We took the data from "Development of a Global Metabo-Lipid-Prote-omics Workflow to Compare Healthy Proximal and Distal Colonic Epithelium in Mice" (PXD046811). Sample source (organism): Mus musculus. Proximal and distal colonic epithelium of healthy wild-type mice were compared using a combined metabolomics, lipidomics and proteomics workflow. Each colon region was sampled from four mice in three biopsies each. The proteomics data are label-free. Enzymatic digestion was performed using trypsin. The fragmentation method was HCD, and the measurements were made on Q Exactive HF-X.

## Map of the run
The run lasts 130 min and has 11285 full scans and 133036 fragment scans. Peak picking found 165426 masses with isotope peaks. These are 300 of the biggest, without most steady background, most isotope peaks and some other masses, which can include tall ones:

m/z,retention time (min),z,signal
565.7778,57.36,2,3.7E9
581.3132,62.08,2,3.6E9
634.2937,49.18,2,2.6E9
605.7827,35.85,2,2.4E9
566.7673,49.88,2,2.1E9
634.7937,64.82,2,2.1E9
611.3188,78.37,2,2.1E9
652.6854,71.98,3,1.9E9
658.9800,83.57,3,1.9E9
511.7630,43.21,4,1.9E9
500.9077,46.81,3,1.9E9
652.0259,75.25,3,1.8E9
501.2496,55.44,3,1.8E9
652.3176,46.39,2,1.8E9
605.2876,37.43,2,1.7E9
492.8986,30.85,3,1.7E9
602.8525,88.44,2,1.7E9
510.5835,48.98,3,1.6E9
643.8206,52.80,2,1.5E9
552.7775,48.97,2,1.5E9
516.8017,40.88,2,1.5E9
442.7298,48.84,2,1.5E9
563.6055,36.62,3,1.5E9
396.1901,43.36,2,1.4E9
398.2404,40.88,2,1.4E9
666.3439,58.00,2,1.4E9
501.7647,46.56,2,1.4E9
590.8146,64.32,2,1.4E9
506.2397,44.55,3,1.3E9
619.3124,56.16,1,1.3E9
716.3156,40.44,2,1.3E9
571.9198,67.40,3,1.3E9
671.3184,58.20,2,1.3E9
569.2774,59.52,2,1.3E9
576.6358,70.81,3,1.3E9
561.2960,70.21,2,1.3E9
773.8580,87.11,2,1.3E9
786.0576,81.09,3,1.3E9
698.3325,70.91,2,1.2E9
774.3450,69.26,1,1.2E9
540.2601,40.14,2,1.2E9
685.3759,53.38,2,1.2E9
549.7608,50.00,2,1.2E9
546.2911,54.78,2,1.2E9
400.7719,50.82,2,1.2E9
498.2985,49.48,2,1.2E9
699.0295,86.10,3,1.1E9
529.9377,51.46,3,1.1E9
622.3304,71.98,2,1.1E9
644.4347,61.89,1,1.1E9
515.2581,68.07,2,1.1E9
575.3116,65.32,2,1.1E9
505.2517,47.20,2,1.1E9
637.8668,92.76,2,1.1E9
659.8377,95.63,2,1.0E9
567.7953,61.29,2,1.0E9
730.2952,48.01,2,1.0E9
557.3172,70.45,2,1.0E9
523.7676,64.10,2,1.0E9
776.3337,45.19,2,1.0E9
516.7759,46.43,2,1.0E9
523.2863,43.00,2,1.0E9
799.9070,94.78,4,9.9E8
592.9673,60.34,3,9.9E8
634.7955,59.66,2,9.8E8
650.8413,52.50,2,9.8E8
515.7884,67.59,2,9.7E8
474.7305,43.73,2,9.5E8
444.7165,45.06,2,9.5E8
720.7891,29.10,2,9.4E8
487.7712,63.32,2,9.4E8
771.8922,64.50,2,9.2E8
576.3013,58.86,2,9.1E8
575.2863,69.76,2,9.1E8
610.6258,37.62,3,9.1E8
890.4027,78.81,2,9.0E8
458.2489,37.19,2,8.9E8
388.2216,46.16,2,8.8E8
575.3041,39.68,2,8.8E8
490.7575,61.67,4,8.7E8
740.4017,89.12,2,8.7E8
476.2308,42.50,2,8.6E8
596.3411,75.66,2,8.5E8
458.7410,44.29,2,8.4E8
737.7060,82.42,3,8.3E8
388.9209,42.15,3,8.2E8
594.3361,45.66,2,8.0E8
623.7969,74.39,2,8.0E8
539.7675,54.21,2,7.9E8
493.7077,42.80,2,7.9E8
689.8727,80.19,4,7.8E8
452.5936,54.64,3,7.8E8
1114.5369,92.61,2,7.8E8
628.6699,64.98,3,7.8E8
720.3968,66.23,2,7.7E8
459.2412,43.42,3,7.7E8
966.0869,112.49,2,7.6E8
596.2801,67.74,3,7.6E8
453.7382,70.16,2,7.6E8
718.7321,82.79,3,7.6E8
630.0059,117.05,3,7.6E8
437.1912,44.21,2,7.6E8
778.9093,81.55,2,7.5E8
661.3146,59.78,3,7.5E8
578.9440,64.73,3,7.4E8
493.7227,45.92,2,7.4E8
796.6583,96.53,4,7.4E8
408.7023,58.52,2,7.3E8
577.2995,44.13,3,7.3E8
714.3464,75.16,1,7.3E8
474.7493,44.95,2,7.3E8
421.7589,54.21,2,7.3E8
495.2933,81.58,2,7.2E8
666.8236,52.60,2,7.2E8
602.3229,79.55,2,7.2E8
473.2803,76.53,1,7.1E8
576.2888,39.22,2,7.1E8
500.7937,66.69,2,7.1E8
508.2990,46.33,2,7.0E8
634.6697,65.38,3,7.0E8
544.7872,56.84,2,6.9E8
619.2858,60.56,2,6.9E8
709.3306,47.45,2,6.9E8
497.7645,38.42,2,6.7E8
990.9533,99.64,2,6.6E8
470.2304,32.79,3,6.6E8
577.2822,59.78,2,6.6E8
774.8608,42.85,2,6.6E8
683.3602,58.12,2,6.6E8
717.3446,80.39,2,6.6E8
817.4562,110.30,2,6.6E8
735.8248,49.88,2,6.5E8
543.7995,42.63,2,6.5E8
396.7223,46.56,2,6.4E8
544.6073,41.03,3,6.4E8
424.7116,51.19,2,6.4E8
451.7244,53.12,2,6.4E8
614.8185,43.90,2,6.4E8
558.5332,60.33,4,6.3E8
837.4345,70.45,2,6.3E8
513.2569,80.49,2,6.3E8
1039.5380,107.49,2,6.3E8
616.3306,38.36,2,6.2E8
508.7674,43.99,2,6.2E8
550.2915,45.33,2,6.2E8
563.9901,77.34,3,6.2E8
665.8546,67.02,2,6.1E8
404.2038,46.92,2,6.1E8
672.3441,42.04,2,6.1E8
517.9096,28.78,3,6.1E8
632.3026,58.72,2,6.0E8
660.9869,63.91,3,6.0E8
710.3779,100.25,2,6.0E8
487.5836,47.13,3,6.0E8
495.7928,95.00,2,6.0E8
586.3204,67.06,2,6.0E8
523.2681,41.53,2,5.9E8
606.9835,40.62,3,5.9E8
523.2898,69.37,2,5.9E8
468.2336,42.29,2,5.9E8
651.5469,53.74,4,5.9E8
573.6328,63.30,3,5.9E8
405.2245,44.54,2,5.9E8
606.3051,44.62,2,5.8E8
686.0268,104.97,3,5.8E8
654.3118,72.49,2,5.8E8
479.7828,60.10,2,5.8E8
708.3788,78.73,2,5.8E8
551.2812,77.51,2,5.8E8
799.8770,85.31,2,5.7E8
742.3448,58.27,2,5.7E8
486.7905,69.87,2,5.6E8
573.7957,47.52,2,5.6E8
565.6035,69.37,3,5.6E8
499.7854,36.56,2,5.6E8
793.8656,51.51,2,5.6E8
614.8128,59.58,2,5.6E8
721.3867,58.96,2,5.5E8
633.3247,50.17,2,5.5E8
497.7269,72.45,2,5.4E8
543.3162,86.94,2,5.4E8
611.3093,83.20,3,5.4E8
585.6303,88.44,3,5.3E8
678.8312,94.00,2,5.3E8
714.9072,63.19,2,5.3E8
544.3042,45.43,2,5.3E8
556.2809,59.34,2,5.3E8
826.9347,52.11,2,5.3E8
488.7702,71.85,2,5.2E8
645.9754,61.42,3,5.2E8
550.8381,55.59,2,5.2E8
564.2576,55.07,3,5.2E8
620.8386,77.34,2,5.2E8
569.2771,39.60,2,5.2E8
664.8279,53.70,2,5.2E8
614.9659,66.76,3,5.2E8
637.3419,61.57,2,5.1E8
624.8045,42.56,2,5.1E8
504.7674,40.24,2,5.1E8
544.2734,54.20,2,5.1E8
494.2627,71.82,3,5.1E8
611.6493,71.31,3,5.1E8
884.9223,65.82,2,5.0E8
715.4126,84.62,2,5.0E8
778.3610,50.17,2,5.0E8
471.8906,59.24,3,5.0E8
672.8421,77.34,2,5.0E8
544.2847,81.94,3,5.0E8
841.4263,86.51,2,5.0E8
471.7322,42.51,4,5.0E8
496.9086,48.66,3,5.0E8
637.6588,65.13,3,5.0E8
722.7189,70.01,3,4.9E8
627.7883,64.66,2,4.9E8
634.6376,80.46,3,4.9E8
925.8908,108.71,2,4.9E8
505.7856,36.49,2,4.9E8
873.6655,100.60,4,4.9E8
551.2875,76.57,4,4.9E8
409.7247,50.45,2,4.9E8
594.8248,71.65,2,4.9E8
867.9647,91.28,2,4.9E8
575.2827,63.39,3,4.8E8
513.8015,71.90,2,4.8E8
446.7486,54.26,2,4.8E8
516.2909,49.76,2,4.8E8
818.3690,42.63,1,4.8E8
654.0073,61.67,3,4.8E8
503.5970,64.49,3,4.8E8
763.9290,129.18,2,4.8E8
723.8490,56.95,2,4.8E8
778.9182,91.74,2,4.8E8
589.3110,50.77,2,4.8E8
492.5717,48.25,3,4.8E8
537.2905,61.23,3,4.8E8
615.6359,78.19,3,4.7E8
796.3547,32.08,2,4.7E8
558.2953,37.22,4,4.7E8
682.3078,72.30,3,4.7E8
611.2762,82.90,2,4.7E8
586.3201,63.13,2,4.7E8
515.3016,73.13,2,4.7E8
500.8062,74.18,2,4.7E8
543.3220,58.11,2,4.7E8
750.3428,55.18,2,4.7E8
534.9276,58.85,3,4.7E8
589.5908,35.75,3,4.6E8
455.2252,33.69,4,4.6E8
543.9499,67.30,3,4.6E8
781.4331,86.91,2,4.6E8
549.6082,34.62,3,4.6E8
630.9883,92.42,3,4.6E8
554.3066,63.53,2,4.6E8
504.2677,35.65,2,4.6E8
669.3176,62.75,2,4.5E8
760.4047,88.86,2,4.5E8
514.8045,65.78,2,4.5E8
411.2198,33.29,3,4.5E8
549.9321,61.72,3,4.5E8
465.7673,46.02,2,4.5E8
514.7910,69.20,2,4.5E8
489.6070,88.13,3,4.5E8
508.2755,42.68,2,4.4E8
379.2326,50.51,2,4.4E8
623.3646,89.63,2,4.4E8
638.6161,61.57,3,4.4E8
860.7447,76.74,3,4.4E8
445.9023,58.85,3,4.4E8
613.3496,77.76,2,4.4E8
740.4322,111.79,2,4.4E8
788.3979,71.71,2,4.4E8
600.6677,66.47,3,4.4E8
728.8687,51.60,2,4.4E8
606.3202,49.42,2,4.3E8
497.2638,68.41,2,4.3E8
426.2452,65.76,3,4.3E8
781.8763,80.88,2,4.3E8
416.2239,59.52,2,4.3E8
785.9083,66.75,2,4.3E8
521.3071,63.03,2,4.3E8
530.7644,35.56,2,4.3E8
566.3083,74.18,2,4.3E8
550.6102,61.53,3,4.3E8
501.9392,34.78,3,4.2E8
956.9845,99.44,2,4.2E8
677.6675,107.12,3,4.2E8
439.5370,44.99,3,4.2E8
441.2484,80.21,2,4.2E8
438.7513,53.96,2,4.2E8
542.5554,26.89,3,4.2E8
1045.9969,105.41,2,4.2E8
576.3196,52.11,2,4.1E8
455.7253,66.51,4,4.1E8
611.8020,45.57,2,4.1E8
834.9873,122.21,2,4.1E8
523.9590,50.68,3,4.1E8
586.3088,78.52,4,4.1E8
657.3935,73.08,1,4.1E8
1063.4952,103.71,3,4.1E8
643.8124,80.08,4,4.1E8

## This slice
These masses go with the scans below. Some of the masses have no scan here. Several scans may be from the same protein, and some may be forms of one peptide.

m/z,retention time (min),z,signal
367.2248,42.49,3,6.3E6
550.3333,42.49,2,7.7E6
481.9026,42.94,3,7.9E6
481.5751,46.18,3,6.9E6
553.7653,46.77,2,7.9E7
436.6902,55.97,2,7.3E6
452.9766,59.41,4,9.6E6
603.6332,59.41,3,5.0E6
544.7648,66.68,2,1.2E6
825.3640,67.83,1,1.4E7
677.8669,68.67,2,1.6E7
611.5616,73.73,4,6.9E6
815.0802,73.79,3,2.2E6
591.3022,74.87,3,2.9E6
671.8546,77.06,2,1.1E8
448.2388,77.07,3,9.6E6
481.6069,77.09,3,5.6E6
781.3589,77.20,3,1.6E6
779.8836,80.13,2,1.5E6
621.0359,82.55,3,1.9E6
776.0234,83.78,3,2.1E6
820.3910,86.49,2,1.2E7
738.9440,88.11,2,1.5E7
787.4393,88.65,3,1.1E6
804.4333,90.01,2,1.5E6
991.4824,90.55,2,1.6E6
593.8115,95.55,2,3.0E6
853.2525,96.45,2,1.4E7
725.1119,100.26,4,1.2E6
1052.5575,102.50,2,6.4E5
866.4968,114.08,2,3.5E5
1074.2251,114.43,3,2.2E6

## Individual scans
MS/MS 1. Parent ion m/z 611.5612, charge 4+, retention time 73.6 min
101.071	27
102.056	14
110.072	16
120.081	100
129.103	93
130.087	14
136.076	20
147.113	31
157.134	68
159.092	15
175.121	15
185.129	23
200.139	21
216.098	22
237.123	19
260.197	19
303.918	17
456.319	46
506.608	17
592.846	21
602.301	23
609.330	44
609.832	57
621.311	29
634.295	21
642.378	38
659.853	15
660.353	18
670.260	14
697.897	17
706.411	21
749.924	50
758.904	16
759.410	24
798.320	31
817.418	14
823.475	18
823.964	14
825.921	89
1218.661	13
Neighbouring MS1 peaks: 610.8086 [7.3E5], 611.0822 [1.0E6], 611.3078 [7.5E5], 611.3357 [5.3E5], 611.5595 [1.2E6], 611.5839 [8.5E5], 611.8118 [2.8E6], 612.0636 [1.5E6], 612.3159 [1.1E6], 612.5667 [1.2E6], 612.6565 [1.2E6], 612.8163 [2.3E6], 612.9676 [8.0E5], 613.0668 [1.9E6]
What it could be: {"GQHMSEQFSQVNC(cam)LNKVPVLK": "strong, 90%"}
Source protein: Glutathione S-transferase theta-2 (Gstt2, Q61133)
Fragment assignments: 147.113 -> y1 | 260.197 -> y2 | 456.319 -> y4 | 592.846 -> y10^2 | 642.378 -> y11^2 | 706.411 -> y12^2 | 749.924 -> y13^2 | 670.260 -> b6 | 798.320 -> b7 | 129.103 -> y1-H2O | 130.087 -> y1-NH3 | 697.897 -> y12-NH3^2 | 101.071 -> immonium Q | 102.056 -> immonium E | 110.072 -> immonium H | 120.081 -> immonium F

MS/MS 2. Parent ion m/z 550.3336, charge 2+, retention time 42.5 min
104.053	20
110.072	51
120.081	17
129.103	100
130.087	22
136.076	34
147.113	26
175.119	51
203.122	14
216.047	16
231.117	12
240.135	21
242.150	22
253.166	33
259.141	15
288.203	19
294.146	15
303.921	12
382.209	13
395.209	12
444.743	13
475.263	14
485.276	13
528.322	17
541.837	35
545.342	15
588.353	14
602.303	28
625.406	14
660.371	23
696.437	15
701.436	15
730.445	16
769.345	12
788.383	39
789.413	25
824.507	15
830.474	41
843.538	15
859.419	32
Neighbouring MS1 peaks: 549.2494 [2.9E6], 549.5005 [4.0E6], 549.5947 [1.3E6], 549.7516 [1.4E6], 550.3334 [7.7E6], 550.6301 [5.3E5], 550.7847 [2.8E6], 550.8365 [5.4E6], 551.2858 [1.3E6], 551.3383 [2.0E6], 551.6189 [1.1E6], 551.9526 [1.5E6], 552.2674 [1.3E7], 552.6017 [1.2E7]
What it could be: {"IRELIAQTR": "very strong, 99%"}
Source protein: Laminin subunit alpha-4 (Lama4, P97927)
Fragment assignments: 175.119 -> y1 | 475.263 -> y4 | 588.353 -> y5 | 701.436 -> y6 | 830.474 -> y7 | 625.406 -> b5 | 696.437 -> b6 | 824.507 -> b7 | 259.141 -> y2-NH3 | 485.276 -> y8-NH3^2 | 253.166 -> b2-NH3 | 382.209 -> b3-NH3

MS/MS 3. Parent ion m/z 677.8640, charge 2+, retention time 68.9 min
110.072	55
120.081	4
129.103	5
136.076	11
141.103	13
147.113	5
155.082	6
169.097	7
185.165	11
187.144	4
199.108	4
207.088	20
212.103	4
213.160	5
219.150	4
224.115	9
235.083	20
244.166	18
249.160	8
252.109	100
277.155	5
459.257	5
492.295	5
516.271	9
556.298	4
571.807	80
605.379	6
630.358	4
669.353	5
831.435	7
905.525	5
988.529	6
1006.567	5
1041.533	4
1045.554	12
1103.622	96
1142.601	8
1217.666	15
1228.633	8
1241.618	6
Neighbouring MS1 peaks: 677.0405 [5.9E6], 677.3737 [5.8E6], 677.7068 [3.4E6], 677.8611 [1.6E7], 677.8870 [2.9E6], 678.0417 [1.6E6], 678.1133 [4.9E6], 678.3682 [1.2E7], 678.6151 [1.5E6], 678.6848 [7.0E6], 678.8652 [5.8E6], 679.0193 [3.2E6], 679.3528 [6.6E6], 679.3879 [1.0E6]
What it could be: {"HNPTSNVLFLGR": "very strong, 99%"}
Source protein: Leukocyte elastase inhibitor A (Serpinb1a, Q9D154)
Fragment assignments: 492.295 -> y4 | 605.379 -> y5 | 905.525 -> y8 | 1006.567 -> y9 | 1103.622 -> y10 | 1217.666 -> y11 | 252.109 -> b2 | 235.083 -> b2-NH3 | 224.115 -> a2 | 669.353 -> precursor-NH3^2 | 185.165 -> int(VL-CO) | 199.108 -> int(PT) | 212.103 -> int(NP) | 213.160 -> int(VL) | 110.072 -> immonium H | 120.081 -> immonium F

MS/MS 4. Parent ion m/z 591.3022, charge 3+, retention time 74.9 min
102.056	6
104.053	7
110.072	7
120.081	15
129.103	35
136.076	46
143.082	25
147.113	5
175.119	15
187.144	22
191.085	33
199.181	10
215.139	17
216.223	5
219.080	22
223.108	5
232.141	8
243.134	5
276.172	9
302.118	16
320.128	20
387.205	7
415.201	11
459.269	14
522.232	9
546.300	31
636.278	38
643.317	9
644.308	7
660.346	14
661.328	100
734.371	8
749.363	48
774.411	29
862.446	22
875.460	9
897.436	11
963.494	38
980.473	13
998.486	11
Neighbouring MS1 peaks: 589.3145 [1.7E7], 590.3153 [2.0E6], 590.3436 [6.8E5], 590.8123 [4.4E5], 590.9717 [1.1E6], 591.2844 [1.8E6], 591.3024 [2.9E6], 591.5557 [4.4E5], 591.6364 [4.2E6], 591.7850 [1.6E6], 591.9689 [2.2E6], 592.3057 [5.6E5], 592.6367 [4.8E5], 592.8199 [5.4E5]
What it could be: {"FKIEESYTLN(deam)SNLGR": "very strong, 98%"}
Source protein: Leukocyte elastase inhibitor A (Serpinb1a, Q9D154)
Fragment assignments: 175.119 -> y1 | 232.141 -> y2 | 459.269 -> y4 | 546.300 -> y5 | 661.328 -> y6 | 774.411 -> y7 | 875.460 -> y8 | 276.172 -> b2 | 734.371 -> b6 | 897.436 -> b7 | 998.486 -> b8 | 643.317 -> y6-H2O | 980.473 -> b8-H2O | 187.144 -> int(TL-CO) | 215.139 -> int(TL) | 243.134 -> int(IE) | 102.056 -> immonium E | 120.081 -> immonium F | 136.076 -> immonium Y

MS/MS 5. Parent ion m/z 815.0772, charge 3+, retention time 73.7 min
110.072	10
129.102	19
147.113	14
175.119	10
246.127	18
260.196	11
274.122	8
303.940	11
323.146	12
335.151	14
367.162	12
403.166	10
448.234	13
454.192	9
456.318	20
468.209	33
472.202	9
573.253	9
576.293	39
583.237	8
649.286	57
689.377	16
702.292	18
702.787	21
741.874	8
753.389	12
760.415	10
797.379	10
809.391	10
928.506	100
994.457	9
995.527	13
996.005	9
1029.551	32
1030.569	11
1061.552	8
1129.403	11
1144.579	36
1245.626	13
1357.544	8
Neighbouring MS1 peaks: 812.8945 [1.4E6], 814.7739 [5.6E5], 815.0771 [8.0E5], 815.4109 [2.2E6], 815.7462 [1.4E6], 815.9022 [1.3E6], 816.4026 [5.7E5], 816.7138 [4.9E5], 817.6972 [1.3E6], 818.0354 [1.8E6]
Same neutral mass as scan 1, at another charge and at about the same time. Shared peaks include that scan's y1, y2 and y4.
What it could be: {"GQHMSEQFSQVNC(cam)LNKVPVLK": "strong, 90%"}
Source protein: Glutathione S-transferase theta-2 (Gstt2, Q61133)
Fragment assignments: 147.113 -> y1 | 260.196 -> y2 | 456.318 -> y4 | 995.527 -> y17^2 | 753.389 -> y19^3 | 323.146 -> b3 | 454.192 -> b4 | 994.457 -> b17^2 | 129.102 -> y1-H2O | 110.072 -> immonium H

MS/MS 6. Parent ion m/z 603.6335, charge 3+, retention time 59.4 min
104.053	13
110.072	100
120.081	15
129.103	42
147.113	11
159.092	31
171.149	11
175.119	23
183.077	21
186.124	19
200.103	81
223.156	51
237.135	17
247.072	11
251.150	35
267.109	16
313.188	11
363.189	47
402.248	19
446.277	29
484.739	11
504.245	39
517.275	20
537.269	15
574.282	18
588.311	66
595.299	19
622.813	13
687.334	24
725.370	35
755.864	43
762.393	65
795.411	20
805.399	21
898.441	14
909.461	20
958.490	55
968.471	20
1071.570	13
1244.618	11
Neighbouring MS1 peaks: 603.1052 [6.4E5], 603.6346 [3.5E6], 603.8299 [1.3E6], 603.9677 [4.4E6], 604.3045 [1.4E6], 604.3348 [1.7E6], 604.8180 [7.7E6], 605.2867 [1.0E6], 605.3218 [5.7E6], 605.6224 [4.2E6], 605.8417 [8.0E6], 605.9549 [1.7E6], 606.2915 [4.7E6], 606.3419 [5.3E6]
What it could be: {"AQVHEYLGWHADNIR": "very strong, 99%"}
Source protein: Glutathione S-transferase theta-2 (Gstt2, Q61133)
Fragment assignments: 175.119 -> y1 | 402.248 -> y3 | 517.275 -> y4 | 588.311 -> y5 | 725.370 -> y6 | 363.189 -> y6^2 | 968.471 -> y8 | 484.739 -> y8^2 | 1244.618 -> y10 | 622.813 -> y10^2 | 687.334 -> y11^2 | 755.864 -> y12^2 | 504.245 -> y12^3 | 805.399 -> y13^2 | 537.269 -> y13^3 | 200.103 -> b2 | 898.441 -> b8 | 183.077 -> b2-NH3 | 237.135 -> int(VH) | 267.109 -> int(HE) | 110.072 -> immonium H | 159.092 -> immonium W

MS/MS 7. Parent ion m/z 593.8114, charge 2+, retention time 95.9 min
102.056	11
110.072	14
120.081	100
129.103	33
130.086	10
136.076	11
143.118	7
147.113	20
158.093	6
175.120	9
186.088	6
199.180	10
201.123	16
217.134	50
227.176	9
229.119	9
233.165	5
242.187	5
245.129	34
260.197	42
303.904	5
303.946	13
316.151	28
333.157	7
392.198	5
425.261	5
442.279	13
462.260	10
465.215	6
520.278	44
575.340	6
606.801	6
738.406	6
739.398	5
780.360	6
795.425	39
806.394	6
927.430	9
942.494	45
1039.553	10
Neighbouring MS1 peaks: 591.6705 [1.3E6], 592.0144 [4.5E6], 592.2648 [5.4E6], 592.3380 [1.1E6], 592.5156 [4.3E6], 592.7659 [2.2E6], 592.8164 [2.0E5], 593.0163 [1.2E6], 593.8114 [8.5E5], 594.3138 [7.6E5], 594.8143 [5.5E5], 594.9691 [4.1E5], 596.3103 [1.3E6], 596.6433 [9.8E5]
What it could be: {"FPFGYISDLK": "very strong, 99%"}
Source protein: Leukocyte elastase inhibitor A (Serpinb1a, Q9D154) (or a close relative)
Fragment assignments: 147.113 -> y1 | 260.197 -> y2 | 462.260 -> y4 | 575.340 -> y5 | 738.406 -> y6 | 795.425 -> y7 | 942.494 -> y8 | 1039.553 -> y9 | 520.278 -> y9^2 | 245.129 -> b2 | 392.198 -> b3 | 927.430 -> b8 | 129.103 -> y1-H2O | 130.086 -> y1-NH3 | 242.187 -> y2-H2O | 217.134 -> a2 | 201.123 -> int(IS) | 229.119 -> int(DL) | 316.151 -> int(ISD) | 465.215 -> int(PFGY) | 120.081 -> immonium F | 136.076 -> immonium Y

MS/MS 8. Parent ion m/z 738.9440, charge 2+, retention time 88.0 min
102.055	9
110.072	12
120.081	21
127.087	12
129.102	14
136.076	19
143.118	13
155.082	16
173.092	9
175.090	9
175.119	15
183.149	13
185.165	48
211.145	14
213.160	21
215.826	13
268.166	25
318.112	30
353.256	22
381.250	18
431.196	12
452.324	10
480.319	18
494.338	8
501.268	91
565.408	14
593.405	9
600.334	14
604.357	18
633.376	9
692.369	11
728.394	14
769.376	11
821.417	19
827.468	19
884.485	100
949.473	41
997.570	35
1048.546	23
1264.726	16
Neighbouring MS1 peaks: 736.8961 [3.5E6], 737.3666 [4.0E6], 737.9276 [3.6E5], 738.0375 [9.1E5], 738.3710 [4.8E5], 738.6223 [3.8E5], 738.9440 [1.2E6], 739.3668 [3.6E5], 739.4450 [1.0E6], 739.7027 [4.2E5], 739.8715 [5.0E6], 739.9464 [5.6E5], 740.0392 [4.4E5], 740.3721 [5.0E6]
What it could be: {"VLGPLIGVQVPQEK": "very strong, 99%"}
Source protein: Glutathione S-transferase theta-2 (Gstt2, Q61133)
Fragment assignments: 501.268 -> y4 | 600.334 -> y5 | 728.394 -> y6 | 827.468 -> y7 | 884.485 -> y8 | 997.570 -> y9 | 604.357 -> y11^2 | 1264.726 -> y12 | 213.160 -> b2 | 480.319 -> b5 | 593.405 -> b6 | 129.102 -> y1-H2O | 185.165 -> a2 | 452.324 -> a5 | 565.408 -> a6 | 127.087 -> int(GP-CO) | 155.082 -> int(GP) | 183.149 -> int(PL-CO) | 211.145 -> int(PL) | 268.166 -> int(LGP) | 381.250 -> int(LGPL) | 102.055 -> immonium E
Likely also present: AMDLVQEEFLQR/2 at m/z 739.87, with 175.119 -> y1 | 318.112 -> b3 | 431.196 -> b4 | 821.417 -> y6 | 949.473 -> y7 | 1048.546 -> y8

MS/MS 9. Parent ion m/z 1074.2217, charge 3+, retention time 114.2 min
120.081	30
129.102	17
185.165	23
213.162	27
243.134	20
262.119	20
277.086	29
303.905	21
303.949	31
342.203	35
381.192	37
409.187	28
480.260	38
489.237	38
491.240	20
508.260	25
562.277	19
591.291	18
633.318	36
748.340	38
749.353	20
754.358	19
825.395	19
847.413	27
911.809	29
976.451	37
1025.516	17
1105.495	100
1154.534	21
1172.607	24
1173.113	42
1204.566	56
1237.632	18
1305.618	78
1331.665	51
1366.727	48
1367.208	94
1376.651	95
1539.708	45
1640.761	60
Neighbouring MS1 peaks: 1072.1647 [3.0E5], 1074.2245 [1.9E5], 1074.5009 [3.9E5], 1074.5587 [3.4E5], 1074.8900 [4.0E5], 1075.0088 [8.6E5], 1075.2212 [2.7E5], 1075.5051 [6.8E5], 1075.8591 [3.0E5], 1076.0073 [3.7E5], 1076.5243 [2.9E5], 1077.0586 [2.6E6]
What it could be: {"VLEM(ox)PYQGGELSMVILLPKDIEDESTGLK": "weak, 60%", "something else": "weak, 40%"}
Source protein: Leukocyte elastase inhibitor A (Serpinb1a, Q9D154), if the peptide is right
Fragment assignments: 1331.665 -> y12 | 1172.607 -> y22^2 | 1366.727 -> y25^2 | 213.162 -> b2 | 342.203 -> b3 | 489.237 -> b4 | 749.353 -> b6 | 129.102 -> y1-H2O | 185.165 -> a2 | 1173.113 -> y22^2 M+1

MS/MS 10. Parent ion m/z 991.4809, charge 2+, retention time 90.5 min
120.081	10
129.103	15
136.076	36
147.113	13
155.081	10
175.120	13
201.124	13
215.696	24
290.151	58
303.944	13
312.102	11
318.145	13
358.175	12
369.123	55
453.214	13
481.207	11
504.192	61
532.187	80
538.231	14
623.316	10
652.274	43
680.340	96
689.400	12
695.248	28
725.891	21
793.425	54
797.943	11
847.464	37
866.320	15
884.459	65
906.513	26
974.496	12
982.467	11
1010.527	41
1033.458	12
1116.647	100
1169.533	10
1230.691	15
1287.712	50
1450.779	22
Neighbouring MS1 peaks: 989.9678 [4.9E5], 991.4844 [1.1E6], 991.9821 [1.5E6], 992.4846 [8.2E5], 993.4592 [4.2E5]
What it could be: {"C(pyrocam)APGYYGNPLLIGSTC(cam)KK": "moderate, 75%", "something else": "very weak, 25%"}
Source protein: Laminin subunit alpha-4 (Lama4, P97927), if the peptide is right
Fragment assignments: 147.113 -> y1 | 623.316 -> y5 | 680.340 -> y6 | 793.425 -> y7 | 906.513 -> y8 | 1116.647 -> y10 | 1230.691 -> y11 | 1287.712 -> y12 | 1450.779 -> y13 | 725.891 -> y13^2 | 884.459 -> y16^2 | 312.102 -> b3 | 369.123 -> b4 | 532.187 -> b5 | 695.248 -> b6 | 866.320 -> b8 | 129.103 -> y1-H2O | 504.192 -> a5 | 982.467 -> precursor-H2O^2 | 155.081 -> int(PG) | 318.145 -> int(PGY) | 481.207 -> int(PGYY) | 538.231 -> int(PGYYG) | 652.274 -> int(PGYYGN) | 136.076 -> immonium Y

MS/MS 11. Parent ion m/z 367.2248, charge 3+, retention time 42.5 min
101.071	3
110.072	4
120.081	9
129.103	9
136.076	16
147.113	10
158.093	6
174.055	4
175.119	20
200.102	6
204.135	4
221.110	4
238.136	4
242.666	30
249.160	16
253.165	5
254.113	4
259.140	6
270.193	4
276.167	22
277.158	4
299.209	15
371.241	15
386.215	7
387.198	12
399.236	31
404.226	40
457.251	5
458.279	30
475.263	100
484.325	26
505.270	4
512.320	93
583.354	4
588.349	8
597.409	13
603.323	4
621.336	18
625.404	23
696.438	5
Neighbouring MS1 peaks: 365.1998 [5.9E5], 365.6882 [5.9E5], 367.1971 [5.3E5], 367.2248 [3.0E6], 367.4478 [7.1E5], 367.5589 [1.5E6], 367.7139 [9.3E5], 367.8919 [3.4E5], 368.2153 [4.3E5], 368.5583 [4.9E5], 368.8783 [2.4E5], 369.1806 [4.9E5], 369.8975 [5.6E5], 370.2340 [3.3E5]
The same neutral mass as scan 2, in a different charge state and at about the same time. Shared peaks include that scan's b5, b6, y1, y4 and y5.
What it could be: {"IRELIAQTR": "very strong, 99%"}
Source protein: Laminin subunit alpha-4 (Lama4, P97927)
Fragment assignments: 175.119 -> y1 | 276.167 -> y2 | 404.226 -> y3 | 475.263 -> y4 | 238.136 -> y4^2 | 588.349 -> y5 | 270.193 -> b2 | 399.236 -> b3 | 512.320 -> b4 | 625.404 -> b5 | 696.438 -> b6 | 158.093 -> y1-NH3 | 259.140 -> y2-NH3 | 386.215 -> y3-H2O | 387.198 -> y3-NH3 | 457.251 -> y4-H2O | 253.165 -> b2-NH3 | 371.241 -> a3 | 484.325 -> a4 | 597.409 -> a5 | 200.102 -> int(AQ) | 101.071 -> immonium Q

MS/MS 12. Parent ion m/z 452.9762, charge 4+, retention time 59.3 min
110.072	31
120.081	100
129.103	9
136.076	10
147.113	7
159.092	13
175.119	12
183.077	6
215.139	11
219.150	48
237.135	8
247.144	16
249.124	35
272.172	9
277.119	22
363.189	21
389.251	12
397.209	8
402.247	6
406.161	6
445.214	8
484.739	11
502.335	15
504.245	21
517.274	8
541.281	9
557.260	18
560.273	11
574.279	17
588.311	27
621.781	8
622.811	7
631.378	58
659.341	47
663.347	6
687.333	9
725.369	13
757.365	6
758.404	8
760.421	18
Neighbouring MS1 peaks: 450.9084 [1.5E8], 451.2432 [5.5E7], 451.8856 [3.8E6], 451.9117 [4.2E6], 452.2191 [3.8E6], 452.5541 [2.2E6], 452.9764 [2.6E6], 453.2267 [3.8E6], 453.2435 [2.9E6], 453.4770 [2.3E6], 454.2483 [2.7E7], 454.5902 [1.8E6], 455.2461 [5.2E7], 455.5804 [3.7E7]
The same neutral mass as scan 6, at another charge and at about the same time. Shared peaks include scan 6's y4, y5, y6, y6^2, y8^2, y10^2, y11^2 and y12^3.
What it could be: {"AQVHEYLGWHADNIR": "very strong, 99%"}
Source protein: Glutathione S-transferase theta-2 (Gstt2, Q61133)
Fragment assignments: 175.119 -> y1 | 402.247 -> y3 | 517.274 -> y4 | 588.311 -> y5 | 725.369 -> y6 | 363.189 -> y6^2 | 484.739 -> y8^2 | 541.281 -> y9^2 | 622.811 -> y10^2 | 687.333 -> y11^2 | 504.245 -> y12^3 | 183.077 -> b2-NH3 | 110.072 -> immonium H | 136.076 -> immonium Y | 159.092 -> immonium W

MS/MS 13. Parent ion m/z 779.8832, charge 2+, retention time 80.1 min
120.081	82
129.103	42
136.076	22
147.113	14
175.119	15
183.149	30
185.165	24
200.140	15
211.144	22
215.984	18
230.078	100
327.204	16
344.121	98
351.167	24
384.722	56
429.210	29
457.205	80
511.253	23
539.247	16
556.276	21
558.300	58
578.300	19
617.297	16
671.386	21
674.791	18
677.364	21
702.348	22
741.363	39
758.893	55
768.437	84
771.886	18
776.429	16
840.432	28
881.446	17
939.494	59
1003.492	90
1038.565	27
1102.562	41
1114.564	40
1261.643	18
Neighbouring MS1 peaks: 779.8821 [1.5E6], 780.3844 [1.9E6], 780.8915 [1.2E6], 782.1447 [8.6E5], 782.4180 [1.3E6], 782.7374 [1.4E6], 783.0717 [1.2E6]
What it could be: {"NDNLVYVYNLGM(ox)K": "very strong, 99%"}
Source protein: Laminin subunit alpha-4 (Lama4, P97927)
Fragment assignments: 147.113 -> y1 | 351.167 -> y3 | 578.300 -> y5 | 741.363 -> y6 | 840.432 -> y7 | 1003.492 -> y8 | 1102.562 -> y9 | 230.078 -> b2 | 344.121 -> b3 | 457.205 -> b4 | 556.276 -> b5 | 129.103 -> y1-H2O | 677.364 -> y6-CH4SO | 776.429 -> y7-CH4SO | 939.494 -> y8-CH4SO | 1038.565 -> y9-CH4SO | 539.247 -> b5-NH3 | 429.210 -> a4 | 327.204 -> int(NLV) | 136.076 -> immonium Y

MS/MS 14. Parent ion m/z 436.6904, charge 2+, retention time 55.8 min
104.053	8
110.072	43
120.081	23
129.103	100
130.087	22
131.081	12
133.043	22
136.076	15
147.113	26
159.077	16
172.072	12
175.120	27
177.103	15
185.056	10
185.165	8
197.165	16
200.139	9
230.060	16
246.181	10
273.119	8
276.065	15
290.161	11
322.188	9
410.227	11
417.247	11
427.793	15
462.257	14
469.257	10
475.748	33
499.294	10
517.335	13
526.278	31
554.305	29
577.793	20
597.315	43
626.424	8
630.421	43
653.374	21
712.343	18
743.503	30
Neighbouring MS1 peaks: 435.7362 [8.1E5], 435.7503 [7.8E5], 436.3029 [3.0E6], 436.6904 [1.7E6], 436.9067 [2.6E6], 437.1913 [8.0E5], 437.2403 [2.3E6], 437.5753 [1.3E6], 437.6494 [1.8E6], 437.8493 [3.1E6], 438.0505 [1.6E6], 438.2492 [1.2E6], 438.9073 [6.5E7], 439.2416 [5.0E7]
What it could be: {"C(cam)DAGFFR": "very strong, 99%"}
Source protein: Laminin subunit alpha-4 (Lama4, P97927)
Fragment assignments: 175.120 -> y1 | 322.188 -> y2 | 469.257 -> y3 | 526.278 -> y4 | 597.315 -> y5 | 712.343 -> y6 | 276.065 -> b2 | 133.043 -> a1 | 120.081 -> immonium F
Likely also present: TGNLGNVVHIER/3 at m/z 436.91, with 159.077 -> b2 | 273.119 -> b3 | 417.247 -> y3 | 554.305 -> y4 | 653.374 -> y5

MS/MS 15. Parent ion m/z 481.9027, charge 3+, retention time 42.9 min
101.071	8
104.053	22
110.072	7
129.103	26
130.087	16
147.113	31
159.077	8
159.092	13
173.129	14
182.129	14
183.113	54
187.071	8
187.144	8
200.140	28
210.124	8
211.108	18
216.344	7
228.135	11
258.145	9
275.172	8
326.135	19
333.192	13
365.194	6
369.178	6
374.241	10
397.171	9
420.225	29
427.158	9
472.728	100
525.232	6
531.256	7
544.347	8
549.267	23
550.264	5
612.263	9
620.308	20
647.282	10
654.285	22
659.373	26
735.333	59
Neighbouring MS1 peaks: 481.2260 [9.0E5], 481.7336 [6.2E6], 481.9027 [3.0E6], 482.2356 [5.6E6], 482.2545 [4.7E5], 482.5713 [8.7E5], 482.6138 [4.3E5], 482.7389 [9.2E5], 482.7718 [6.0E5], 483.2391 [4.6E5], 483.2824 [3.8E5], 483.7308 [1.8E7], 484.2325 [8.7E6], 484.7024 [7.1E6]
What it could be: {"NLHSSDMN(deam)GLVQK": "very strong, 99%"}
Source protein: Laminin subunit alpha-4 (Lama4, P97927)
Fragment assignments: 147.113 -> y1 | 275.172 -> y2 | 374.241 -> y3 | 544.347 -> y5 | 659.373 -> y6 | 228.135 -> b2 | 365.194 -> b3 | 654.285 -> b6 | 129.103 -> y1-H2O | 130.087 -> y1-NH3 | 258.145 -> y2-NH3 | 531.256 -> y10-H2O^2 | 210.124 -> b2-H2O | 211.108 -> b2-NH3 | 200.140 -> a2 | 427.158 -> int(HSSD) | 101.071 -> immonium Q | 104.053 -> immonium M | 110.072 -> immonium H

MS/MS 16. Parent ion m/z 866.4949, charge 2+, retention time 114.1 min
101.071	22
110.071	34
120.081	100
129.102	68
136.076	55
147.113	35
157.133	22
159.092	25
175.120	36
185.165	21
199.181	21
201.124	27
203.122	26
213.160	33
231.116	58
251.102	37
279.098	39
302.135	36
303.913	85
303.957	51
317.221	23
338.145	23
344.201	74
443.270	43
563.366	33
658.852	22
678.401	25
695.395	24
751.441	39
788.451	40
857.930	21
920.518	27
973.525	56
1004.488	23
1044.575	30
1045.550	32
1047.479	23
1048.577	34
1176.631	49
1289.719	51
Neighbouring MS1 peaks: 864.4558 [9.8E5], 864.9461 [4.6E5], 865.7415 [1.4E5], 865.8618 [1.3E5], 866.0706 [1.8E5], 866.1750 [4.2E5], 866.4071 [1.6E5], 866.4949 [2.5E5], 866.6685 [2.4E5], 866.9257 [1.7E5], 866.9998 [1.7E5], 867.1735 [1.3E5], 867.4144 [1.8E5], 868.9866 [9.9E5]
What it could be: {"MVLVLQQLEDKFLR": "very strong, 99%"}
Source protein: Glutathione S-transferase theta-2 (Gstt2, Q61133)
Fragment assignments: 175.120 -> y1 | 563.366 -> y4 | 678.401 -> y5 | 920.518 -> y7 | 1048.577 -> y8 | 1176.631 -> y9 | 1289.719 -> y10 | 751.441 -> y12^2 | 231.116 -> b2 | 344.201 -> b3 | 443.270 -> b4 | 203.122 -> a2 | 101.071 -> immonium Q | 120.081 -> immonium F

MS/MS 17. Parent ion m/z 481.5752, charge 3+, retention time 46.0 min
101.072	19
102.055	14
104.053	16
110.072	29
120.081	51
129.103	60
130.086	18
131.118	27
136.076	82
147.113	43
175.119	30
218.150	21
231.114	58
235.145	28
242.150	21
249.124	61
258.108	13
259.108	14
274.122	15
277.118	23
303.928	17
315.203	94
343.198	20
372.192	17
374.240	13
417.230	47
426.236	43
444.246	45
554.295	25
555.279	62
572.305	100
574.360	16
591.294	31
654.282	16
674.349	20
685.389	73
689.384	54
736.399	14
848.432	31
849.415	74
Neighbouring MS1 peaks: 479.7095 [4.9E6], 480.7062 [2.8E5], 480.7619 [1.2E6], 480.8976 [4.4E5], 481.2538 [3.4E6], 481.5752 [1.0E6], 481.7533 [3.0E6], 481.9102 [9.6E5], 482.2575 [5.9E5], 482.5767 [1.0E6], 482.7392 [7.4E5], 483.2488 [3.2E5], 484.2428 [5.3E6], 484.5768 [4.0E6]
Relative to scan 15, the neutral mass is about 0.98 Da lighter. The peaks in common include scan 15's b6, y1 and y3.
What it could be: {"NLHSSDMNGLVQK": "strong, 90%"}
Source protein: Laminin subunit alpha-4 (Lama4, P97927)
Fragment assignments: 147.113 -> y1 | 374.240 -> y3 | 654.282 -> b6 | 129.103 -> y1-H2O | 130.086 -> y1-NH3 | 101.072 -> immonium Q | 104.053 -> immonium M | 110.072 -> immonium H

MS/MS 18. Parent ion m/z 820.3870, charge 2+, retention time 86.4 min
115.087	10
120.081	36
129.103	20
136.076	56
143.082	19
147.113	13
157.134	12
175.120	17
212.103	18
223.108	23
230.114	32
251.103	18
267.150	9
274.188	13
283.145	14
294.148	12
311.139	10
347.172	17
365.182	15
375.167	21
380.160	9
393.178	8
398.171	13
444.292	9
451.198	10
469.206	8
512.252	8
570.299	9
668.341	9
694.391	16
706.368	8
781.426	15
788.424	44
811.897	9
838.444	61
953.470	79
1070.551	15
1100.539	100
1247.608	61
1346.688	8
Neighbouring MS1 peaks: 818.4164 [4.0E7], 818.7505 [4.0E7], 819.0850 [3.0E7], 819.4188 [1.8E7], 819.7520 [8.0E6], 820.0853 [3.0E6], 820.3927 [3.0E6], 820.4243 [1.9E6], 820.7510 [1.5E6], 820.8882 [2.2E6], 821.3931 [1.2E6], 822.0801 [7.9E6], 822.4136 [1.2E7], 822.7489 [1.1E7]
What it could be: {"AASYFFDGSSYAVVR": "strong, 90%"}
Source protein: Laminin subunit alpha-4 (Lama4, P97927)
Fragment assignments: 175.120 -> y1 | 274.188 -> y2 | 444.292 -> y4 | 694.391 -> y6 | 781.426 -> y7 | 838.444 -> y8 | 953.470 -> y9 | 1100.539 -> y10 | 1247.608 -> y11 | 143.082 -> b2 | 230.114 -> b3 | 393.178 -> b4 | 212.103 -> b3-H2O | 375.167 -> b4-H2O | 115.087 -> a2 | 365.182 -> a4 | 223.108 -> int(SY-CO) | 251.103 -> int(SY) | 283.145 -> int(YF-CO) | 311.139 -> int(YF) | 380.160 -> int(SYF-H2O) | 398.171 -> int(SYF) | 469.206 -> int(ASYF) | 120.081 -> immonium F | 136.076 -> immonium Y

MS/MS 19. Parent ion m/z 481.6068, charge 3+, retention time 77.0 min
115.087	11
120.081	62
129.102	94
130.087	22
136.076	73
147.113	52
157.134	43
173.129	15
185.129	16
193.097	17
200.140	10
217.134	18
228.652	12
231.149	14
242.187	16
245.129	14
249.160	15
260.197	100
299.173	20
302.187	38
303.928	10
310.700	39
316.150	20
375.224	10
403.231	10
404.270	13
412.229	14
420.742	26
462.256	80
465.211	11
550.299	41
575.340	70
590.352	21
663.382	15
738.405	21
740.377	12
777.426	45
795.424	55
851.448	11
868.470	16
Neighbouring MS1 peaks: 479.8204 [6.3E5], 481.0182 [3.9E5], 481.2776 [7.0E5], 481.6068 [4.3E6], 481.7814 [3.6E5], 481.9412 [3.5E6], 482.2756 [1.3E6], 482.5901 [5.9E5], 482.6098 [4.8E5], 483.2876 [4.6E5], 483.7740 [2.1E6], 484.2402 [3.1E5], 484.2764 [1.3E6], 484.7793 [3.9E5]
Against scan 7, the neutral mass is about 256.19 Da heavier. Recurring here: that scan's y1, y2, y4, y5, y6 and y7.
What it could be: {"KKFPFGYISDLK": "very strong, 99%"}
Source protein: Leukocyte elastase inhibitor A (Serpinb1a, Q9D154) (or a close relative)
Fragment assignments: 147.113 -> y1 | 260.197 -> y2 | 375.224 -> y3 | 462.256 -> y4 | 575.340 -> y5 | 738.405 -> y6 | 795.424 -> y7 | 129.102 -> b2^2 | 404.270 -> b3 | 868.470 -> b7 | 130.087 -> y1-NH3 | 242.187 -> y2-H2O | 851.448 -> b7-NH3 | 217.134 -> int(FP-CO) | 245.129 -> int(FP) | 316.150 -> int(ISD) | 465.211 -> int(PFGY) | 120.081 -> immonium F | 136.076 -> immonium Y

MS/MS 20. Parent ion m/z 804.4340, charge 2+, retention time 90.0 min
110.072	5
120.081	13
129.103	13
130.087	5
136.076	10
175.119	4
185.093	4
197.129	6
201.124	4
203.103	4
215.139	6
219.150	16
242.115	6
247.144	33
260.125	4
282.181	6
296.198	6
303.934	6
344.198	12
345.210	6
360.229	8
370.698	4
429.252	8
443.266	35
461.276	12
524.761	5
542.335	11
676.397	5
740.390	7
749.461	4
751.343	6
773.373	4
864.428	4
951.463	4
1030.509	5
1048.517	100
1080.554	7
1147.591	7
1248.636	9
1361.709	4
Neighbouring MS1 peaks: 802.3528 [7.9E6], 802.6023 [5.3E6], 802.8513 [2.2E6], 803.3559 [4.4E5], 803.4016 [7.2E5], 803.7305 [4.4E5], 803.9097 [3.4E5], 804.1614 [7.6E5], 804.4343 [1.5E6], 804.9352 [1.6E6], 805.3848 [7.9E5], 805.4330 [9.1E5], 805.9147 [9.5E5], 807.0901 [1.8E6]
What it could be: {"VFLTVPSLSSTAEEK": "very strong, 99%"}
Source protein: Laminin subunit alpha-4 (Lama4, P97927)
Fragment assignments: 751.343 -> y7 | 864.428 -> y8 | 951.463 -> y9 | 1048.517 -> y10 | 524.761 -> y10^2 | 1147.591 -> y11 | 1248.636 -> y12 | 1361.709 -> y13 | 247.144 -> b2 | 360.229 -> b3 | 461.276 -> b4 | 129.103 -> y1-H2O | 130.087 -> y1-NH3 | 1030.509 -> y10-H2O | 443.266 -> b4-H2O | 542.335 -> b5-H2O | 219.150 -> a2 | 185.093 -> int(PS) | 197.129 -> int(VP) | 201.124 -> int(TV) | 215.139 -> int(LT) | 242.115 -> int(STA-H2O) | 260.125 -> int(STA) | 120.081 -> immonium F

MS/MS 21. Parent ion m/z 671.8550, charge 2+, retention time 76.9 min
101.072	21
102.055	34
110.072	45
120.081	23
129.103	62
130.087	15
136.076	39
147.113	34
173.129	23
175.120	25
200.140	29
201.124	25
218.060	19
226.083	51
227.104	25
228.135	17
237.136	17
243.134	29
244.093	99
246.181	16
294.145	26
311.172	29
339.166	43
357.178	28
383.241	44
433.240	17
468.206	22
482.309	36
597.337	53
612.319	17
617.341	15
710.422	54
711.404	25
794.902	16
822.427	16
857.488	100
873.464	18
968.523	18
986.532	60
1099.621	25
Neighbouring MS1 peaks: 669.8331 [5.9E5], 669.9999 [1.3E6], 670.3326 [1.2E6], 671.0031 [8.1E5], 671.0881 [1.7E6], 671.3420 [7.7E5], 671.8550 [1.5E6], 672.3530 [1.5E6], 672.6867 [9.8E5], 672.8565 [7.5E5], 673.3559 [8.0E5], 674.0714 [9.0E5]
What it could be: {"ENLEFIDVHVK": "very strong, 99%"}
Source protein: Leukocyte elastase inhibitor A (Serpinb1a, Q9D154)
Fragment assignments: 147.113 -> y1 | 246.181 -> y2 | 383.241 -> y3 | 482.309 -> y4 | 597.337 -> y5 | 710.422 -> y6 | 857.488 -> y7 | 986.532 -> y8 | 1099.621 -> y9 | 244.093 -> b2 | 357.178 -> b3 | 129.103 -> y1-H2O | 130.087 -> y1-NH3 | 968.523 -> y8-H2O | 226.083 -> b2-H2O | 339.166 -> b3-H2O | 468.206 -> b4-H2O | 102.055 -> a1 | 200.140 -> int(NL-CO) | 228.135 -> int(NL) | 237.136 -> int(VH) | 243.134 -> int(LE) | 110.072 -> immonium H | 120.081 -> immonium F

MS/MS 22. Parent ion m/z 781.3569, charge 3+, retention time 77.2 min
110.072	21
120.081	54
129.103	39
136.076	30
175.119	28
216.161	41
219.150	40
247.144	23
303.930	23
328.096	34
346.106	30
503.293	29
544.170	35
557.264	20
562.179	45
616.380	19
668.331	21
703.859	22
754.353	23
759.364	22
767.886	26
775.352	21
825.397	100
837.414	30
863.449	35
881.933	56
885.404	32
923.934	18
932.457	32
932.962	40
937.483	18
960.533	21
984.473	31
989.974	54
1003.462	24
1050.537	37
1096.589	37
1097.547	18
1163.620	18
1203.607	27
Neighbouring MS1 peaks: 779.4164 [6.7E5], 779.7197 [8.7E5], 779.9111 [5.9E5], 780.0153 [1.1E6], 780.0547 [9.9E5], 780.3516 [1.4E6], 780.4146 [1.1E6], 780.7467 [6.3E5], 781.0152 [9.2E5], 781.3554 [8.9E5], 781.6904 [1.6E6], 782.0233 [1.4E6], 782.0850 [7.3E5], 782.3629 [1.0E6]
What it could be: {"ESM(ox)DTIDQATHLVEQAHNMR": "very strong, 99%"}
Source protein: Laminin subunit alpha-4 (Lama4, P97927)
Fragment assignments: 175.119 -> y1 | 557.264 -> y4 | 885.404 -> y7 | 984.473 -> y8 | 1097.547 -> y9 | 668.331 -> y11^2 | 703.859 -> y12^2 | 767.886 -> y13^2 | 825.397 -> y14^2 | 881.933 -> y15^2 | 932.457 -> y16^2 | 989.974 -> y17^2 | 759.364 -> y13-NH3^2 | 923.934 -> y16-NH3^2 | 346.106 -> b3-H2O | 562.179 -> b5-H2O | 775.352 -> precursor-H2O^3 | 110.072 -> immonium H | 932.962 -> y16^2 M+1

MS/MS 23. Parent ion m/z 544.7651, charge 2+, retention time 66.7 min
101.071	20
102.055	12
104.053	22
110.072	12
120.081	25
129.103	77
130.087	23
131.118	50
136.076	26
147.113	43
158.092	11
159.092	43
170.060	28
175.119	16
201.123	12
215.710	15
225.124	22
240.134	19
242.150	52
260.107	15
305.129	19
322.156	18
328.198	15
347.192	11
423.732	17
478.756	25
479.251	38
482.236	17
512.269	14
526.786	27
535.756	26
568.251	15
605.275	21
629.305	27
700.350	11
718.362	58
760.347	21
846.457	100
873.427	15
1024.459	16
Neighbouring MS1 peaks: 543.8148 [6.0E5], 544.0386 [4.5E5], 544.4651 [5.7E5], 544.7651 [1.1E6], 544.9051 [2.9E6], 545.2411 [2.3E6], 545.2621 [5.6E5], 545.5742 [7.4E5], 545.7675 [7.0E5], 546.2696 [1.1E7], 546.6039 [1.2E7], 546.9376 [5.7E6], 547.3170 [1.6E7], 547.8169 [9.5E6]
What it could be: {"QSLMFYGSR": "very strong, 99%"}
Source protein: Transmembrane protease serine 2 (Tmprss2, Q9JIQ8)
Fragment assignments: 175.119 -> y1 | 482.236 -> y4 | 629.305 -> y5 | 760.347 -> y6 | 873.427 -> y7 | 158.092 -> y1-NH3 | 101.071 -> a1 | 535.756 -> precursor-H2O^2 | 104.053 -> immonium M | 120.081 -> immonium F | 136.076 -> immonium Y

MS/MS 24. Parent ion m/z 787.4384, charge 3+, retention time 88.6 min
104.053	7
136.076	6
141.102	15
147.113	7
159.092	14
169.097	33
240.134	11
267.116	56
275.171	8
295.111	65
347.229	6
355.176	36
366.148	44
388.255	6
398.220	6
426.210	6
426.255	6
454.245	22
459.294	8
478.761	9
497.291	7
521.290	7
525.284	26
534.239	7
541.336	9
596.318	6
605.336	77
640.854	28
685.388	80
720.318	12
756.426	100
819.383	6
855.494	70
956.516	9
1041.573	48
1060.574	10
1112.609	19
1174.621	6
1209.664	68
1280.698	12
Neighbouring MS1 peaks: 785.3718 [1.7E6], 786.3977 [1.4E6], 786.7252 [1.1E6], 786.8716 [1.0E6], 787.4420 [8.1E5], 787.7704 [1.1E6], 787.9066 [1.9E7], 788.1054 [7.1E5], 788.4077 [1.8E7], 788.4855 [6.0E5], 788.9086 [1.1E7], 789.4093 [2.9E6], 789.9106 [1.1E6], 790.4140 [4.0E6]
What it could be: {"KKIPFTDIYIGGAPQEVLQSR": "weak, 60%", "something else": "weak, 40%"}
Source protein: Laminin subunit alpha-4 (Lama4, P97927), if the peptide is right
Fragment assignments: 956.516 -> y8 | 478.761 -> y8^2 | 1041.573 -> b19-NH3^2 | 136.076 -> immonium Y
Likely also present: MYAPAWVAPEALQK/2 at m/z 787.91, with 147.113 -> y1 | 275.171 -> y2 | 295.111 -> b2 | 366.148 -> b3 | 388.255 -> y3 | 459.294 -> y4 | 534.239 -> b5 | 685.388 -> y6 | 720.318 -> b6 | 756.426 -> y7 | 819.383 -> b7 | 855.494 -> y8 | 1112.609 -> y10 | 1209.664 -> y11 | 1280.698 -> y12

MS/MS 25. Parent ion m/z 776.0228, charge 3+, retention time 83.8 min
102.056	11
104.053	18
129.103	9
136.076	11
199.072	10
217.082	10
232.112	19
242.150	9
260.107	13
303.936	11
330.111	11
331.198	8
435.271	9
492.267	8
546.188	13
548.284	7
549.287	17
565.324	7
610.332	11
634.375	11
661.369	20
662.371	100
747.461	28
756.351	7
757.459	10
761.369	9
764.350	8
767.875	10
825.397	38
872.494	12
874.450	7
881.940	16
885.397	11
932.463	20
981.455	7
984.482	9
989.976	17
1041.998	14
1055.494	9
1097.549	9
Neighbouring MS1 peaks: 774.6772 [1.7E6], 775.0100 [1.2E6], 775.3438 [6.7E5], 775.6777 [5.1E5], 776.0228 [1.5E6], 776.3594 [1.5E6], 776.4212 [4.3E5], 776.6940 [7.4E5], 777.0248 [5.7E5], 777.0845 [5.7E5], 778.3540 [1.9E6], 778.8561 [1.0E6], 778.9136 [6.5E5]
Compared with scan 22, this peptide measures about 16.00 Da lighter. Shared peaks include scan 22's y7, y8, y9, y13^2, y14^2, y15^2, y16^2 and y17^2.
What it could be: {"ESMDTIDQATHLVEQAHNMR": "very strong, 99%"}
Source protein: Laminin subunit alpha-4 (Lama4, P97927)
Fragment assignments: 756.351 -> y6 | 885.397 -> y7 | 984.482 -> y8 | 1097.549 -> y9 | 549.287 -> y9^2 | 767.875 -> y13^2 | 825.397 -> y14^2 | 881.940 -> y15^2 | 932.463 -> y16^2 | 989.976 -> y17^2 | 1055.494 -> y18^2 | 217.082 -> b2 | 981.455 -> y17-NH3^2 | 199.072 -> b2-H2O | 330.111 -> b3-H2O | 546.188 -> b5-H2O | 102.056 -> a1 | 104.053 -> immonium M

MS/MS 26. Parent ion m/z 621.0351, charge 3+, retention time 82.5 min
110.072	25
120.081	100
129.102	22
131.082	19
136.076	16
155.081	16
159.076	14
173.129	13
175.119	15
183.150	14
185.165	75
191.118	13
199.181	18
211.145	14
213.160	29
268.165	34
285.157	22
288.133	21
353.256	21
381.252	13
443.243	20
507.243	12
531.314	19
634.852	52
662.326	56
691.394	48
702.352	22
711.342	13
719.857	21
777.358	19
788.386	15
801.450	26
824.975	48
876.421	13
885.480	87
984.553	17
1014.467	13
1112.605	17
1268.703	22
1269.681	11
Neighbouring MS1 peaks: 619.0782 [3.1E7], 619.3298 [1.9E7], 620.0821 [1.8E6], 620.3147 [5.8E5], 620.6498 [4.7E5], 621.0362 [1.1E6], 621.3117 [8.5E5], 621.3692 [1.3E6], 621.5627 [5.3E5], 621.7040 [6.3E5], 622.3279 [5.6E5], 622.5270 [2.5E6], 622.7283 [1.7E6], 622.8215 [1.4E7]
Compared with scan 8, this peptide measures about 384.21 Da heavier. Shared peaks include that scan's b2. Moved by the same mass: that scan's y4 to 885.480 (y7 here), y5 to 984.553 (y8 here), y6 to 1112.605 (y9 here), y8 to 1268.703 (y11 here).
What it could be: {"VLGPLIGVQVPQEKVER": "strong, 90%"}
Source protein: Glutathione S-transferase theta-2 (Gstt2, Q61133)
Fragment assignments: 175.119 -> y1 | 885.480 -> y7 | 443.243 -> y7^2 | 984.553 -> y8 | 1112.605 -> y9 | 1268.703 -> y11 | 634.852 -> y11^2 | 691.394 -> y12^2 | 531.314 -> y14^3 | 824.975 -> y15^2 | 213.160 -> b2 | 185.165 -> a2 | 155.081 -> int(GP) | 183.150 -> int(PL-CO) | 211.145 -> int(PL) | 268.165 -> int(LGP) | 285.157 -> int(GVQ) | 381.252 -> int(LGPL)

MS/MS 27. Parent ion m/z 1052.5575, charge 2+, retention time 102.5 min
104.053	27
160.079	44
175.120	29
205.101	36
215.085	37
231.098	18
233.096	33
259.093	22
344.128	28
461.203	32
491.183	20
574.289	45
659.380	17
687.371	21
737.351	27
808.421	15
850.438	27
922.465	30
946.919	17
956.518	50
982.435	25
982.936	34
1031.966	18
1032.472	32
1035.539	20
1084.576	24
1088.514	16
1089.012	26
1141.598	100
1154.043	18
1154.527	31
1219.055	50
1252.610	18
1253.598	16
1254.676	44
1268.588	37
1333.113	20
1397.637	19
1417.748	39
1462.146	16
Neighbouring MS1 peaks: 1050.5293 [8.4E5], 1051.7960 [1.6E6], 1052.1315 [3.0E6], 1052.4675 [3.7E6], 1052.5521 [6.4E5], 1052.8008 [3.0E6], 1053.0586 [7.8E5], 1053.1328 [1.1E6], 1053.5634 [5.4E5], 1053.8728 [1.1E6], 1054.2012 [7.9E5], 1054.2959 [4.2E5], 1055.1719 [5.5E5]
What it could be: {"IPFTDIYIGGAPQEVLQSR": "strong, 90%"}
Source protein: Laminin subunit alpha-4 (Lama4, P97927)
Fragment assignments: 175.120 -> y1 | 956.518 -> y8 | 1084.576 -> y10 | 1141.598 -> y11 | 1254.676 -> y12 | 1417.748 -> y13 | 574.289 -> b5 | 687.371 -> b6 | 850.438 -> b7 | 659.380 -> a6 | 461.203 -> int(PFTD) | 737.351 -> int(PFTDIY)

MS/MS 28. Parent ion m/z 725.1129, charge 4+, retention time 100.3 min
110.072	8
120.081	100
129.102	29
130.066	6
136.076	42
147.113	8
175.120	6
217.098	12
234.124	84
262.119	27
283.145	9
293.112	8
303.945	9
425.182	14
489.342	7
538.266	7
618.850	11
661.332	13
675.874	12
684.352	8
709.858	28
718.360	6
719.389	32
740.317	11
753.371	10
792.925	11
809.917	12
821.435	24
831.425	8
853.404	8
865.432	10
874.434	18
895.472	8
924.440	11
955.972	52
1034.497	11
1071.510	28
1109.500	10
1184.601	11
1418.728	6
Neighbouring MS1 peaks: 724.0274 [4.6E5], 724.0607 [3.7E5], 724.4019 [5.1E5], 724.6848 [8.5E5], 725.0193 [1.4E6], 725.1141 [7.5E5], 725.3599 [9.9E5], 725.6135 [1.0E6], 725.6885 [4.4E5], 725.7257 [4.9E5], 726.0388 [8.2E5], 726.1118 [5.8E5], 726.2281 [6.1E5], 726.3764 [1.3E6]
What it could be: {"NGYLHVFYDFGFSNGPVHLEDTLKK": "strong, 90%"}
Source protein: Laminin subunit alpha-4 (Lama4, P97927)
Fragment assignments: 147.113 -> y1 | 489.342 -> y4 | 618.850 -> y11^2 | 675.874 -> y12^2 | 719.389 -> y13^2 | 792.925 -> y14^2 | 821.435 -> y15^2 | 684.352 -> b6 | 831.425 -> b7 | 1109.500 -> b9 | 129.102 -> y1-H2O | 110.072 -> immonium H | 120.081 -> immonium F | 136.076 -> immonium Y
Likely also present: NFYELSPHIFALSDEAYR/3 at m/z 724.68, with 175.120 -> y1 | 262.119 -> b2 | 425.182 -> b3 | 538.266 -> y4 | 853.404 -> y7 | 924.440 -> y8 | 1071.510 -> y9 | 1184.601 -> y10

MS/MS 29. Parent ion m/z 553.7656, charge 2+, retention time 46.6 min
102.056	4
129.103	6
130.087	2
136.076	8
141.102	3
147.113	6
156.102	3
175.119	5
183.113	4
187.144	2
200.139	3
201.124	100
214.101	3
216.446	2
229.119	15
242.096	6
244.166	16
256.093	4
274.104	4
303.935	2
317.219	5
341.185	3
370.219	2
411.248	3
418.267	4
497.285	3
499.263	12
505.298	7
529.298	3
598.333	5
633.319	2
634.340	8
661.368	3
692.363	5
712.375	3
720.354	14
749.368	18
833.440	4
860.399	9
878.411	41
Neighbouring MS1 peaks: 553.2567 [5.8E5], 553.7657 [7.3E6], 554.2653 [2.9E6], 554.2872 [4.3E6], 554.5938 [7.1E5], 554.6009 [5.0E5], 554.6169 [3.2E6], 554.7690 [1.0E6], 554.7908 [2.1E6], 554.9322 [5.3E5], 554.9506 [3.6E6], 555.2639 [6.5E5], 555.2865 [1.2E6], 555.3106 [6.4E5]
What it could be: {"DIEDESTGLK": "very strong, 99%"}
Source protein: Leukocyte elastase inhibitor A (Serpinb1a, Q9D154) (or a close relative)
Fragment assignments: 147.113 -> y1 | 317.219 -> y3 | 418.267 -> y4 | 505.298 -> y5 | 634.340 -> y6 | 749.368 -> y7 | 878.411 -> y8 | 229.119 -> b2 | 129.103 -> y1-H2O | 130.087 -> y1-NH3 | 860.399 -> y8-H2O | 201.124 -> a2 | 102.056 -> immonium E
Likely also present: RAAAEVNQEYGLDPK/3 at m/z 554.28, with 244.166 -> y2 | 370.219 -> b4 | 499.263 -> b5 | 529.298 -> y5 | 598.333 -> b6 | 692.363 -> y6 | 712.375 -> b7

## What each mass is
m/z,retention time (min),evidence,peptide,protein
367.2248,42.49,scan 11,IRELIAQTR,Lama4
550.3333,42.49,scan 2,IRELIAQTR,Lama4
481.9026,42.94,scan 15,NLHSSDMN(deam)GLVQK,Lama4
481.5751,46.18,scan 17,NLHSSDMNGLVQK,Lama4
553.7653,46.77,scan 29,DIEDESTGLK,Serpinb1a (or a close relative)
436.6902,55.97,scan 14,C(cam)DAGFFR,Lama4
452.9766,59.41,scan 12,AQVHEYLGWHADNIR,Gstt2
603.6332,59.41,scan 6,AQVHEYLGWHADNIR,Gstt2
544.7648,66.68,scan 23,QSLMFYGSR,Tmprss2
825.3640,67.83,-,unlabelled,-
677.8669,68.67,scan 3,HNPTSNVLFLGR,Serpinb1a
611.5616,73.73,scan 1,GQHMSEQFSQVNC(cam)LNKVPVLK,Gstt2
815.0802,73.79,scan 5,GQHMSEQFSQVNC(cam)LNKVPVLK,Gstt2
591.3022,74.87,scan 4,FKIEESYTLN(deam)SNLGR,Serpinb1a
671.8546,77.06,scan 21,ENLEFIDVHVK,Serpinb1a
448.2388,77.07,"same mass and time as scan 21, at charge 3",ENLEFIDVHVK,Serpinb1a
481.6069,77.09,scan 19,KKFPFGYISDLK,Serpinb1a (or a close relative)
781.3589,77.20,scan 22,ESM(ox)DTIDQATHLVEQAHNMR,Lama4
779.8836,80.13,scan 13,NDNLVYVYNLGM(ox)K,Lama4
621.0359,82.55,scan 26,VLGPLIGVQVPQEKVER,Gstt2
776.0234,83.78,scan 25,ESMDTIDQATHLVEQAHNMR,Lama4
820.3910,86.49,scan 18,AASYFFDGSSYAVVR,Lama4
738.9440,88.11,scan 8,VLGPLIGVQVPQEK,Gstt2
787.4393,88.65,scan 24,KKIPFTDIYIGGAPQEVLQSR (uncertain),"Lama4, if the peptide is right"
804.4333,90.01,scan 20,VFLTVPSLSSTAEEK,Lama4
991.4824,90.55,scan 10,C(pyrocam)APGYYGNPLLIGSTC(cam)KK (uncertain),"Lama4, if the peptide is right"
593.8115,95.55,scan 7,FPFGYISDLK,Serpinb1a (or a close relative)
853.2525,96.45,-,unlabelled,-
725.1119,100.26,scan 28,NGYLHVFYDFGFSNGPVHLEDTLKK,Lama4
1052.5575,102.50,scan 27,IPFTDIYIGGAPQEVLQSR,Lama4
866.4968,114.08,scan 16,MVLVLQQLEDKFLR,Gstt2
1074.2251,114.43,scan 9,VLEM(ox)PYQGGELSMVILLPKDIEDESTGLK (uncertain),"Serpinb1a, if the peptide is right"

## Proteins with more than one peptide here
- Scans 1, 5, 6, 8, 12, 16 and 26: 5 peptides of Glutathione S-transferase theta-2 (Gstt2, Q61133). These scans cover residues 38-58, 93-107, 118-134 and 139-152 of its 244 residues.
- Scans 2, 11, 13, 14, 15, 17, 18, 20, 22, 25, 27 and 28: 9 peptides of Laminin subunit alpha-4 (Lama4, P97927). These scans cover residues 67-73, 366-385, 600-612, 811-819, 896-908, 940-954, 1042-1056, 1099-1123 and 1163-1181 of its 1816 residues. Scans 10 and 24 may belong here too.
- Scans 3, 4, 7, 19, 21 and 29: 6 peptides of Leukocyte elastase inhibitor A (Serpinb1a, Q9D154). These scans cover residues 202-213, 235-244, 262-272, 276-290 and 364-375 of its 379 residues. 3 of the peptides could also come from a close relative. Scan 9 may belong here too.